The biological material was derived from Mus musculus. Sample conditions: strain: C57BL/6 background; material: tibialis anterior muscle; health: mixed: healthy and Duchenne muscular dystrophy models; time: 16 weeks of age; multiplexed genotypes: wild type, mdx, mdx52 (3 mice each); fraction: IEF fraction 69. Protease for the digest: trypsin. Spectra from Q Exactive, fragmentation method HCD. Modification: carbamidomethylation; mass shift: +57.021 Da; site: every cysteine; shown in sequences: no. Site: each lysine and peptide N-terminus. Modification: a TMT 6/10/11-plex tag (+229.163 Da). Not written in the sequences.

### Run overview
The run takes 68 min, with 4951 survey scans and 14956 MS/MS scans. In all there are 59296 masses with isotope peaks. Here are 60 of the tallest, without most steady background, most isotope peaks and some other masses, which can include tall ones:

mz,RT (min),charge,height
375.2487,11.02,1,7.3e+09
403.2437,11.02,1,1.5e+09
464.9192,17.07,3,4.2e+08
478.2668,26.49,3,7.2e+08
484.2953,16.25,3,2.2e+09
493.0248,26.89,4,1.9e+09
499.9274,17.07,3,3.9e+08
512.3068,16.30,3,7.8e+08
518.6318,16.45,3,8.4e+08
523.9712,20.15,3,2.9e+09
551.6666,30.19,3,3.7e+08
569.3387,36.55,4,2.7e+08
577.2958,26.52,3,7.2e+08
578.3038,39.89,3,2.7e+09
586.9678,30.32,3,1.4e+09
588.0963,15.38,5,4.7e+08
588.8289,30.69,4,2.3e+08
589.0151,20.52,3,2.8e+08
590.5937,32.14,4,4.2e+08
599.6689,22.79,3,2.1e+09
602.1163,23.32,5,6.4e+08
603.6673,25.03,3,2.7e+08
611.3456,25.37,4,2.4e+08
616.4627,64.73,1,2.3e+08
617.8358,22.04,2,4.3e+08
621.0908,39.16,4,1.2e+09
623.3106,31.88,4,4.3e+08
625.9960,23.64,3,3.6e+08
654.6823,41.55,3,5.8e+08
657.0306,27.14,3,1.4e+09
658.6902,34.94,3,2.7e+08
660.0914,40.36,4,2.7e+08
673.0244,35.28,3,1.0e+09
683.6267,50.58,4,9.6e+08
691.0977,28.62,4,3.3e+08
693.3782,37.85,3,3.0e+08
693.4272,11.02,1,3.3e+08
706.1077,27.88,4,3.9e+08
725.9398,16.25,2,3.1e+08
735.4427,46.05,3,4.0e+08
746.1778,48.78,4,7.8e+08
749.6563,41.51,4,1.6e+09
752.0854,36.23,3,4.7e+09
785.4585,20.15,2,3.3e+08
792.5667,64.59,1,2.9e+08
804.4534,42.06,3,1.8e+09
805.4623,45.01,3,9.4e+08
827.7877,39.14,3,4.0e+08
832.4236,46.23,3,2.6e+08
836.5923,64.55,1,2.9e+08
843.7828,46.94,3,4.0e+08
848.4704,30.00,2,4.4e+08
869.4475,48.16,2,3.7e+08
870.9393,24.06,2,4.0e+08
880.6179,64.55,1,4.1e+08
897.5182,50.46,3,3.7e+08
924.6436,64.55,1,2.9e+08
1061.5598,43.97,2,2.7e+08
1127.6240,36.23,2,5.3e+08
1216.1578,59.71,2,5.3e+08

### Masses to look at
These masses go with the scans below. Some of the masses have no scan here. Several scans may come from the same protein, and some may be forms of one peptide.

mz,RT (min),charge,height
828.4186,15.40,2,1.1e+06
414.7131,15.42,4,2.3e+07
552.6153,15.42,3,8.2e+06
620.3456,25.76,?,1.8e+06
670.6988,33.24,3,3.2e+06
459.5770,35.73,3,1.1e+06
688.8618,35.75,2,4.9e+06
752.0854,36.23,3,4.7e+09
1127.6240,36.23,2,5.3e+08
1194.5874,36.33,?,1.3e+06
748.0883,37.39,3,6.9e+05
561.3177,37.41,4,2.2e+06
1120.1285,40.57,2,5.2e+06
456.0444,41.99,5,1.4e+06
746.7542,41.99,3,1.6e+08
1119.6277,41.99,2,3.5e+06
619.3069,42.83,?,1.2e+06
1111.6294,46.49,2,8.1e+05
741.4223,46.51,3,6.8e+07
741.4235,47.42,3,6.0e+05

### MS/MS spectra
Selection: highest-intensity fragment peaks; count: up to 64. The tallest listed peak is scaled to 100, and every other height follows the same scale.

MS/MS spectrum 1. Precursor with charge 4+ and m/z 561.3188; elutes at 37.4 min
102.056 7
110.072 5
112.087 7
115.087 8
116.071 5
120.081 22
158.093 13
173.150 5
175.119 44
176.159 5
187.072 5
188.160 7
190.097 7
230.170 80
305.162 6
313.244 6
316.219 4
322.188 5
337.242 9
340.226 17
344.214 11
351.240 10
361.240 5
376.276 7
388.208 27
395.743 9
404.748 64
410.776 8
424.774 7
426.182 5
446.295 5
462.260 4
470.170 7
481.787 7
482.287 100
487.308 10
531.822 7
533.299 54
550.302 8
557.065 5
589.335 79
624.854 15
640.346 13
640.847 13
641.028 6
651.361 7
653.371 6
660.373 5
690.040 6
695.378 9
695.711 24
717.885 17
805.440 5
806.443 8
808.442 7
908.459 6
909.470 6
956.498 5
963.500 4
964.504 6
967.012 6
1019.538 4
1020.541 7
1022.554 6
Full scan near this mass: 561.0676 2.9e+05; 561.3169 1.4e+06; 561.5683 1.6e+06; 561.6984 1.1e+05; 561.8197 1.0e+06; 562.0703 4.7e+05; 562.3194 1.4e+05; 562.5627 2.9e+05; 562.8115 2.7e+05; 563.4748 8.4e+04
Suggested sequence: NKFDVDAADEKFR (0.99)
Assignments: 102.056 = imm(E), 112.087 = imm(R-NH3), 120.081 = imm(F), 158.093 = y1-NH3+, 175.119 = y1+, 187.072 = DA internal, 230.170 = tag ion, 305.162 = y2-NH3+, 316.219 = a1+, 322.188 = y2+, 340.226 = y3++, 344.214 = b1+, 351.240 = b2++, 395.743 = y4-H2O++, 404.748 = y4++, 424.774 = b3++, 462.260 = y5++, 482.287 = b4++, 487.308 = EK internal, 531.822 = b5++, 533.299 = y7++, 557.065 = precursor-NH3++++, 589.335 = b6++, 624.854 = b7++, 640.346 = y9++, 640.847 = y9++ M+1, 641.028 = b11+++, 651.361 = b8-H2O++, 660.373 = b8++, 717.885 = b9++

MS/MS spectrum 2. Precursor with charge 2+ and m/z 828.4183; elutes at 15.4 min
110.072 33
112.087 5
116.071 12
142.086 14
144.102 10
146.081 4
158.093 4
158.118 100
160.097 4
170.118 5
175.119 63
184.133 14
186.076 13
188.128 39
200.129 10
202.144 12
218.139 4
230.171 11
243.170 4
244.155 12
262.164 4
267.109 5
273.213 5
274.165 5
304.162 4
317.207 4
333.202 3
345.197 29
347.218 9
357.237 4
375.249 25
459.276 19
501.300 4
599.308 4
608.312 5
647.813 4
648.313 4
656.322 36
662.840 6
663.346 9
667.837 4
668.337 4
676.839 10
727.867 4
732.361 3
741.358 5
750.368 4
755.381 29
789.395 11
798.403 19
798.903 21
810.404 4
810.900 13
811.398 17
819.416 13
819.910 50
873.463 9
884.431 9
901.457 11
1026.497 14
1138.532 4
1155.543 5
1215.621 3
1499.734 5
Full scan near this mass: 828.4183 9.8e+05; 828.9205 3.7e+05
Suggested sequence: DREAAEGLGSHER (0.99)
Assignments: 110.072 = imm(H), 112.087 = imm(R-NH3), 158.093 = y1-NH3+, 175.119 = y1+, 230.171 = tag ion, 267.109 = HE internal, 304.162 = y2+, 317.207 = a1+, 345.197 = b1+, 501.300 = b2+, 599.308 = b10-H2O++, 608.312 = b10++, 647.813 = y12-NH3++, 648.313 = y12-NH3++ M+1, 656.322 = y12++, 667.837 = b11-H2O++, 668.337 = b11-NH3++, 676.839 = b11++, 732.361 = b12-H2O++, 741.358 = b12++, 755.381 = y7+, 819.416 = precursor-H2O++, 819.910 = precursor-NH3++, 873.463 = a6+, 884.431 = y8+, 901.457 = b6+, 1026.497 = y10+, 1155.543 = y11+, 1215.621 = b10+

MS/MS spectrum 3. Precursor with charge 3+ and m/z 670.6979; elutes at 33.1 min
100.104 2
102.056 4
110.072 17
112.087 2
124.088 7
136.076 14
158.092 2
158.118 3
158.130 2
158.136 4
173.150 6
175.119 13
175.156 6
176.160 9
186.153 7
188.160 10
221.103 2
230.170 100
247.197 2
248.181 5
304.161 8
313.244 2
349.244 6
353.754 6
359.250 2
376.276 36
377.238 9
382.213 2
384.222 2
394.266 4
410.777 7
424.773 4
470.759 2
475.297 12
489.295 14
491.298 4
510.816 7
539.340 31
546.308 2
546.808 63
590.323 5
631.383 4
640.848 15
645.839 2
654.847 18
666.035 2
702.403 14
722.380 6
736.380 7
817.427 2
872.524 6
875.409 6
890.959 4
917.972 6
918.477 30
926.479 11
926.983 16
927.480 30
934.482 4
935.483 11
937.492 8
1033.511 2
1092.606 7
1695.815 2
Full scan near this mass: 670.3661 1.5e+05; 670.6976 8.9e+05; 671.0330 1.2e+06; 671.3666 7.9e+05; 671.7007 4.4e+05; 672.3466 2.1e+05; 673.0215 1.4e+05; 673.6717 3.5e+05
Suggested sequence: FKNEDSEYYK (0.99)
Assignments: 102.056 = imm(E), 136.076 = imm(Y), 230.170 = tag ion, 349.244 = a1+, 359.250 = y1-NH3+, 376.276 = y1+, 377.238 = b1+, 424.773 = b3++, 489.295 = b4++, 539.340 = y2+, 546.808 = b5++, 590.323 = b6++, 645.839 = b7-H2O++, 654.847 = b7++, 702.403 = y3+, 736.380 = b8++, 817.427 = y9++, 918.477 = y5+, 1033.511 = y6+, 1092.606 = b5+

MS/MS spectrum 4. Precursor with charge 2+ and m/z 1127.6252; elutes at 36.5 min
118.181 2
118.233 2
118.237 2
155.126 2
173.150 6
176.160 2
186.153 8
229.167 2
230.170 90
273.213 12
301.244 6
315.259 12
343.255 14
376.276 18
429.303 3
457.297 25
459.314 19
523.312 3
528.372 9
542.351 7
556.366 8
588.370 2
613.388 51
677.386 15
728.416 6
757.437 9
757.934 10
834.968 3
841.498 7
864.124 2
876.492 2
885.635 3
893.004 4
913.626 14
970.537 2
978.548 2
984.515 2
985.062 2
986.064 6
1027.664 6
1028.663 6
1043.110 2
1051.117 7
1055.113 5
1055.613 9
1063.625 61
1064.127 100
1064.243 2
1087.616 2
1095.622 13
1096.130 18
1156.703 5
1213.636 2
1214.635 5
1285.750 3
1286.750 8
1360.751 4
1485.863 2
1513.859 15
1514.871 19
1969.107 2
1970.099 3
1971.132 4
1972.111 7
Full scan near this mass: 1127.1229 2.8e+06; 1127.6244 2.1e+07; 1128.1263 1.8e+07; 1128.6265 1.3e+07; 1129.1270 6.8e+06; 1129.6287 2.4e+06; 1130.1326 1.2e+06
Suggested sequence: LNVKNEELDAM[+15.9949]M[+15.9949]K (0.99)
Assignments: 230.170 = tag ion, 315.259 = a1+, 343.255 = b1+, 376.276 = y1+, 429.303 = a2+, 457.297 = b2+, 459.314 = y2-CH4SO+, 523.312 = y2+, 528.372 = a3+, 556.366 = b3+, 677.386 = y4-CH4SO+, 757.437 = b9++, 757.934 = b9++ M+1, 885.635 = a4+, 913.626 = b4+, 1027.664 = b5+, 1028.663 = b5+ M+1, 1095.622 = precursor-CH4SO++, 1096.130 = precursor-CH4SO++ M+1, 1156.703 = b6+, 1285.750 = b7+, 1485.863 = a9+, 1513.859 = b9+, 1514.871 = b9+ M+1

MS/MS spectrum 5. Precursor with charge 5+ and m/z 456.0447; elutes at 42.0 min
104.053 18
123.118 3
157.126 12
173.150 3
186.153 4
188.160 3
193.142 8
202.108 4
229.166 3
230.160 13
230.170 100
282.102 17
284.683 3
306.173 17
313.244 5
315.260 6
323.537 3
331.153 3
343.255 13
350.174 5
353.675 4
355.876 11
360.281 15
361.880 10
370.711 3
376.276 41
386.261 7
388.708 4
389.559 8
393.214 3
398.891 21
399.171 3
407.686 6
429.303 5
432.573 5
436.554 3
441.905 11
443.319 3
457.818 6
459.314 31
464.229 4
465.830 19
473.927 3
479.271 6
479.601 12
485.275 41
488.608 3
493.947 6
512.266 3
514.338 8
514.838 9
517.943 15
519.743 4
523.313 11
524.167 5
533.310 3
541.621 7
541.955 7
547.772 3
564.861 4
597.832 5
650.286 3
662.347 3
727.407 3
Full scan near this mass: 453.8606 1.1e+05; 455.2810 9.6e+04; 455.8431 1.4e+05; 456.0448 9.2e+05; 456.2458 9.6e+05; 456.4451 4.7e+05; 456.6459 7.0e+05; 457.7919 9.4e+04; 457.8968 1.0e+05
Compared with scan 4, this peptide measures about 21.95 Da heavier. Recurring here: scan 4's b1+, y1+ and y2+.
Suggested sequence: LNVKNEELDAMM[+15.9949]K plus a calcium ion in place of two protons (+37.947 Da), site not determined (0.85) or something unlisted (0.15)
Assignments: 104.053 = imm(M), 230.170 = tag ion, 315.260 = a1+, 343.255 = b1+, 376.276 = y1+, 429.303 = a2+, 459.314 = y2-CH4SO+, 514.338 = b5++, 514.838 = b5++ M+1, 523.313 = y2+, 597.832 = b6++, 662.347 = b7++

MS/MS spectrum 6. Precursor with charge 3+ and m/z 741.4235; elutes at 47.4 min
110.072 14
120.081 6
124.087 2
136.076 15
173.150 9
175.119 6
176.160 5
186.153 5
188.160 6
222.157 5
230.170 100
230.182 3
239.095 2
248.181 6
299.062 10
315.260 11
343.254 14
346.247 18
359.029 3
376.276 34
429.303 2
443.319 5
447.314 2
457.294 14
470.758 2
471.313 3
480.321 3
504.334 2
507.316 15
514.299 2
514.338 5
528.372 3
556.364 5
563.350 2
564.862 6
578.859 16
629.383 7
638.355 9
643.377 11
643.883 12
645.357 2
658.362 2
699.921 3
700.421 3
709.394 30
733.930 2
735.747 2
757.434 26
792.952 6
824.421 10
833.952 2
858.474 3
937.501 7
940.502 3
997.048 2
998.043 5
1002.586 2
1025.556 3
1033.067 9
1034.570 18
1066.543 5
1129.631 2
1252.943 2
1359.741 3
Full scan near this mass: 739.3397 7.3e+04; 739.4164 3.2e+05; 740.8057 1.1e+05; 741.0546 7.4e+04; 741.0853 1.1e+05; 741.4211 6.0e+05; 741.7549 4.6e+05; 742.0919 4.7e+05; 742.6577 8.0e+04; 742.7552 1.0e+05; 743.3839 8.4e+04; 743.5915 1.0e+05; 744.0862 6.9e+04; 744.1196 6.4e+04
Against scan 4, the neutral mass is about 31.99 Da lighter. Shared peaks include scan 4's b1+, b2+, b3+, b9++ and y1+.
Suggested sequence: LNVKNEELDAMMK (0.99)
Assignments: 230.170 = tag ion, 315.260 = a1+, 343.254 = b1+, 376.276 = y1+, 429.303 = a2+, 457.294 = b2+, 507.316 = y2+, 514.338 = b5++, 528.372 = a3+, 556.364 = b3+, 578.859 = b6++, 638.355 = y3+, 643.377 = b7++, 643.883 = b7++ M+1, 699.921 = b8++, 700.421 = VKNE internal, 709.394 = y4+, 735.747 = precursor-NH3+++, 757.434 = b9++, 792.952 = b10++, 824.421 = y5+, 833.952 = y10++, 858.474 = b11++, 937.501 = y6+, 940.502 = y12++, 1066.543 = y7+

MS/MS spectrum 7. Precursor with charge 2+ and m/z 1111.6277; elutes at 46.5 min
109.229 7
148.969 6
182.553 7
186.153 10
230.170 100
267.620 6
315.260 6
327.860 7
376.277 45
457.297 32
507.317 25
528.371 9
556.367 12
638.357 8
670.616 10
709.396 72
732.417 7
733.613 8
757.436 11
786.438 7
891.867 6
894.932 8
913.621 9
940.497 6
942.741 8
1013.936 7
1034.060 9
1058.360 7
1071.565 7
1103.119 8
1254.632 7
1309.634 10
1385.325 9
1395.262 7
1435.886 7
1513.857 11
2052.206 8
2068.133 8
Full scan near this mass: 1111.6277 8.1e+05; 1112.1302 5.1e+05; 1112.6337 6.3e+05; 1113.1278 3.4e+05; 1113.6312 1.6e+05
Same neutral mass as scan 6, in a different charge state. Shared peaks include that scan's b2+, b3+, b9++, y1+, y2+, y3+, y4+ and y12++.
Suggested sequence: LNVKNEELDAMMK (0.99)
Assignments: 230.170 = tag ion, 315.260 = a1+, 376.277 = y1+, 457.297 = b2+, 507.317 = y2+, 528.371 = a3+, 556.367 = b3+, 638.357 = y3+, 709.396 = y4+, 757.436 = b9++, 913.621 = b4+, 940.497 = y12++, 1103.119 = precursor-NH3++, 1309.634 = y9+, 1513.857 = b9+

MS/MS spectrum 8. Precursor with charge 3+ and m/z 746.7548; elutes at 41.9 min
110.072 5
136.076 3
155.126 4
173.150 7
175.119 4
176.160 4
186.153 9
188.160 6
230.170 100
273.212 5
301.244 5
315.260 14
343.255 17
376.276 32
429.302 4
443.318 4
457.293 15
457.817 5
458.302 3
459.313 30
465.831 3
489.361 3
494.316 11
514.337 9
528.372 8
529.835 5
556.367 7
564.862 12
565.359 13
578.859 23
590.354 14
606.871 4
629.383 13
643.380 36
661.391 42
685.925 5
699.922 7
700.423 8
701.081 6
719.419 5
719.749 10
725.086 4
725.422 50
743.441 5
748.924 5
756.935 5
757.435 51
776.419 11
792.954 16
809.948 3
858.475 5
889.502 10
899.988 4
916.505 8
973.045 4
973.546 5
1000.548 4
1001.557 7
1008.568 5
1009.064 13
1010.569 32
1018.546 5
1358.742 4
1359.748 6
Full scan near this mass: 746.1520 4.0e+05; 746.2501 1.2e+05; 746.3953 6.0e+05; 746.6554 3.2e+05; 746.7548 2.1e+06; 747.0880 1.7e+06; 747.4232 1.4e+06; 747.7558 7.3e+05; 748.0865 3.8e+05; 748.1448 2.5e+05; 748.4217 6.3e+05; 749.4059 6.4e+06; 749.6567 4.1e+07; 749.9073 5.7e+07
Against scan 4, this peptide measures about 15.99 Da lighter. Recurring here: scan 4's b1+, b2+, b3+, b9++ and y1+.
Suggested sequence: LNVKNEELDAMM[+15.9949]K (0.80) or LNVKNEELDAM[+15.9949]MK (0.15)
The fragments leave the site open.
Assignments for the leading candidate: 230.170 = tag ion, 315.260 = a1+, 343.255 = b1+, 376.276 = y1+, 429.302 = a2+, 457.293 = b2+, 459.313 = y2-CH4SO+, 514.337 = b5++, 528.372 = a3+, 556.367 = b3+, 578.859 = b6++, 590.354 = y3-CH4SO+, 643.380 = b7++, 661.391 = y4-CH4SO+, 699.922 = b8++, 700.423 = VKNE internal, 725.422 = precursor-CH4SO+++, 748.924 = b9-NH3++, 757.435 = b9++, 776.419 = y5-CH4SO+, 792.954 = b10++, 858.475 = b11++, 889.502 = y6-CH4SO+, 1018.546 = y7-CH4SO+

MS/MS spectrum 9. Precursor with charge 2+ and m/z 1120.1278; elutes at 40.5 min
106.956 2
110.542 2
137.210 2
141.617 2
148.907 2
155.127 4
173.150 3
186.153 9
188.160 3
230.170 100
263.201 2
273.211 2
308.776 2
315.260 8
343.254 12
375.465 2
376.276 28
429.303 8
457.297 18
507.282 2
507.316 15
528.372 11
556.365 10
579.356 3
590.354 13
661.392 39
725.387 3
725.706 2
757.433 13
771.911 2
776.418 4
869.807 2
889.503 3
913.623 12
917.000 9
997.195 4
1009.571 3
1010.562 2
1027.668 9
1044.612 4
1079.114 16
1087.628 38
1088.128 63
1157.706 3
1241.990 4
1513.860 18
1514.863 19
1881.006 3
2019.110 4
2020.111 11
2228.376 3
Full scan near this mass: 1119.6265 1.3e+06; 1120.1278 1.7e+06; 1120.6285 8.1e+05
Suggested sequence: LNVKNEELDAM[+15.9949]MK picked at isotope +1 (0.98)
Assignments: 230.170 = tag ion, 315.260 = a1+, 343.254 = b1+, 376.276 = y1+, 429.303 = a2+, 457.297 = b2+, 507.316 = y2+, 528.372 = a3+, 556.365 = b3+, 590.354 = y3-CH4SO+, 661.392 = y4-CH4SO+, 725.387 = y4+, 757.433 = b9++, 776.418 = y5-CH4SO+, 889.503 = y6-CH4SO+, 913.623 = b4+, 1027.668 = b5+, 1087.628 = precursor-CH4SO++, 1088.128 = precursor-CH4SO++ M+1, 1513.860 = b9+, 1514.863 = b9+ M+1

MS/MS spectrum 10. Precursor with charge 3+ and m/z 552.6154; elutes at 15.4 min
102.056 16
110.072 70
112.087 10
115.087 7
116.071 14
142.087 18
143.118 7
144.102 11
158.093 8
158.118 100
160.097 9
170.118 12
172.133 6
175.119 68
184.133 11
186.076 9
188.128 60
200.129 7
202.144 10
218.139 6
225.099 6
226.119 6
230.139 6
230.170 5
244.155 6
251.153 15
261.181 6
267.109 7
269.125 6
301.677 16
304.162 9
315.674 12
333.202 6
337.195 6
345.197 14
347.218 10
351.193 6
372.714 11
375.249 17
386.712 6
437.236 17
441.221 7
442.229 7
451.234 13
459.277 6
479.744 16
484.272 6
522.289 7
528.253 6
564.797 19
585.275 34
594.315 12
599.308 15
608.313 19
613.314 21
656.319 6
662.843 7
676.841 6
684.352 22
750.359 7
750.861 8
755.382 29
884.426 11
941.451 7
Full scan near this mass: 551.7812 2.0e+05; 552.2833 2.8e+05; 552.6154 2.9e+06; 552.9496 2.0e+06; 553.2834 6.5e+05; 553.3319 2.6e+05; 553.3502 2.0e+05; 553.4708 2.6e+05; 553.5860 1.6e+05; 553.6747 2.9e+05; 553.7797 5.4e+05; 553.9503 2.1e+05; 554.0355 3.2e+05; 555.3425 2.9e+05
The same neutral mass as scan 2, in a different charge state and at about the same time. Recurring here: that scan's b1+, b10++, b11++, y1+, y2+, y7+, y8+ and y12++.
Suggested sequence: DREAAEGLGSHER (0.99)
Assignments: 102.056 = imm(E), 110.072 = imm(H), 112.087 = imm(R-NH3), 158.093 = y1-NH3+, 175.119 = y1+, 225.099 = SH internal, 230.170 = tag ion, 251.153 = b2++, 267.109 = HE internal, 304.162 = y2+, 315.674 = b3++, 345.197 = b1+, 351.193 = b4++, 386.712 = b5++, 441.221 = y3+, 442.229 = b6-H2O++, 451.234 = b6++, 479.744 = b7++, 484.272 = b2-NH3+, 528.253 = y4+, 564.797 = b9++, 585.275 = y5+, 599.308 = b10-H2O++, 608.313 = b10++, 613.314 = b3-NH3+, 656.319 = y12++, 676.841 = b11++, 684.352 = b4-NH3+, 755.382 = y7+, 884.426 = y8+, 941.451 = b7-NH3+

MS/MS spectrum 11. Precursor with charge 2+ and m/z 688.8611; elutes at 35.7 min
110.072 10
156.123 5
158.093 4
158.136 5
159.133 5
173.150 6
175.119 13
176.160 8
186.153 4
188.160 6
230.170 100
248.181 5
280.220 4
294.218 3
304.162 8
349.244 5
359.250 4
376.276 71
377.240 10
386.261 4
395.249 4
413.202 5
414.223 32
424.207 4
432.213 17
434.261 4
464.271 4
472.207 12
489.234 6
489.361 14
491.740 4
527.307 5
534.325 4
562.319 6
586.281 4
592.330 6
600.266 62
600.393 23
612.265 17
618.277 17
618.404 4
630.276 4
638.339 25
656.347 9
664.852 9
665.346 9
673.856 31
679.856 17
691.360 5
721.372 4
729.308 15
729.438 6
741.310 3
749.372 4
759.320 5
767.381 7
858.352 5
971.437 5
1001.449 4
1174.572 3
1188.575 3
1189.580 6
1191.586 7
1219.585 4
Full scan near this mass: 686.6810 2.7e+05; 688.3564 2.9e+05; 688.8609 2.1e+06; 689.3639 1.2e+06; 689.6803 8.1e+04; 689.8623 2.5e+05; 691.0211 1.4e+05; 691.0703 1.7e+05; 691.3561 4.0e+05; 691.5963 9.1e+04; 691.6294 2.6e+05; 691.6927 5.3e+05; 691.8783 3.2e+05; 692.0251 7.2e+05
Suggested sequence: FSQEEIK with a calcium ion in place of two protons (+37.947 Da) (unlocalised) (0.90)
Assignments: 230.170 = tag ion, 349.244 = a1+, 359.250 = y1-NH3+, 376.276 = y1+, 377.240 = b1+, 464.271 = b2+, 489.361 = y2+, 491.740 = y6-H2O++, 592.330 = b3+, 638.339 = y3-H2O+, 656.347 = y3+, 679.856 = precursor-H2O++, 721.372 = b4+, 767.381 = y4-H2O+, 1001.449 = b6+

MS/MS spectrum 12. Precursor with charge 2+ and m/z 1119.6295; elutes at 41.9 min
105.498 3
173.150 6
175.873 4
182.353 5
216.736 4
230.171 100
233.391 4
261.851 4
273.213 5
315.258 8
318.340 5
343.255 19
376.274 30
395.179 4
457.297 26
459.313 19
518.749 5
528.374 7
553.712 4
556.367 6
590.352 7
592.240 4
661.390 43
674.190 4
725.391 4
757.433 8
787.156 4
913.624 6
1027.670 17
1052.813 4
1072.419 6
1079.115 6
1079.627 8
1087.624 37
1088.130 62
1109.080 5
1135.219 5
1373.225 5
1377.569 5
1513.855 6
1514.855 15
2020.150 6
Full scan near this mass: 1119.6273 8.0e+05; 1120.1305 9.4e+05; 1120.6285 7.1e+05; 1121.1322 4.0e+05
Relative to scan 4, this peptide measures about 15.99 Da lighter. Shared peaks include that scan's b1+, b2+, b3+, b4+, b5+, b9+, b9++ and y1+.
Suggested sequence: LNVKNEELDAM[+15.9949]MK (0.55) or LNVKNEELDAMM[+15.9949]K (0.45)
The fragments leave the site open.
Assignments for the leading candidate: 230.171 = tag ion, 315.258 = a1+, 343.255 = b1+, 376.274 = y1+, 457.297 = b2+, 528.374 = a3+, 556.367 = b3+, 590.352 = y3-CH4SO+, 661.390 = y4-CH4SO+, 725.391 = y4+, 757.433 = b9++, 913.624 = b4+, 1027.670 = b5+, 1087.624 = precursor-CH4SO++, 1088.130 = precursor-CH4SO++ M+1, 1513.855 = b9+

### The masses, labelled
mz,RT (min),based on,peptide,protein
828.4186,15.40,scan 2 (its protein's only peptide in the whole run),DREAAEGLGSHER,Capn2 (rests on one peptide)
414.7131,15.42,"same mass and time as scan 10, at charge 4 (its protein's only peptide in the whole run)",DREAAEGLGSHER,Capn2 (rests on one peptide)
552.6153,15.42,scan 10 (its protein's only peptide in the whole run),DREAAEGLGSHER,Capn2 (rests on one peptide)
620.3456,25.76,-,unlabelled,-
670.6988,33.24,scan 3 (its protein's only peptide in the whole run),FKNEDSEYYK,Casq2 (rests on one peptide)
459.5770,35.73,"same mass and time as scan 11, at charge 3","FSQEEIK plus a calcium ion in place of two protons (+37.947 Da), site not determined",Myl11 (or a close relative)
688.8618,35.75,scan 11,"FSQEEIK and a calcium ion in place of two protons (+37.947 Da), position not fixed by the fragments",Myl11 (or a close relative)
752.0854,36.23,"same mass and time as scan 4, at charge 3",LNVKNEELDAM[+15.9949]M[+15.9949]K,Myl11
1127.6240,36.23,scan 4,LNVKNEELDAM[+15.9949]M[+15.9949]K,Myl11
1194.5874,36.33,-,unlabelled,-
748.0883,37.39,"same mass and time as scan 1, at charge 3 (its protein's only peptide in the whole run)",NKFDVDAADEKFR,Xrn2 (rests on one peptide)
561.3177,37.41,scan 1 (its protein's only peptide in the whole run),NKFDVDAADEKFR,Xrn2 (rests on one peptide)
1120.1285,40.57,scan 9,LNVKNEELDAM[+15.9949]MK picked at isotope +1,Myl11
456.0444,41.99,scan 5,"LNVKNEELDAMM[+15.9949]K and a calcium ion in place of two protons (+37.947 Da), position not fixed by the fragments",Myl11
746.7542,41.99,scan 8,LNVKNEELDAMM[+15.9949]K (site uncertain),Myl11
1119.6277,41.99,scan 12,LNVKNEELDAM[+15.9949]MK (site uncertain),Myl11
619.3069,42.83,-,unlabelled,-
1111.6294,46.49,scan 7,LNVKNEELDAMMK,Myl11
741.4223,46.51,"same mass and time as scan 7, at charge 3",LNVKNEELDAMMK,Myl11
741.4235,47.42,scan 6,LNVKNEELDAMMK,Myl11

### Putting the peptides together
- Scans 4, 5, 6, 7, 8, 9, 11 and 12: 2 peptides of Myosin regulatory light chain 11 (Myl11, P97457). These scans cover residues 60-72 and 131-137 of its 169 residues. 1 of the peptides could also come from a close relative.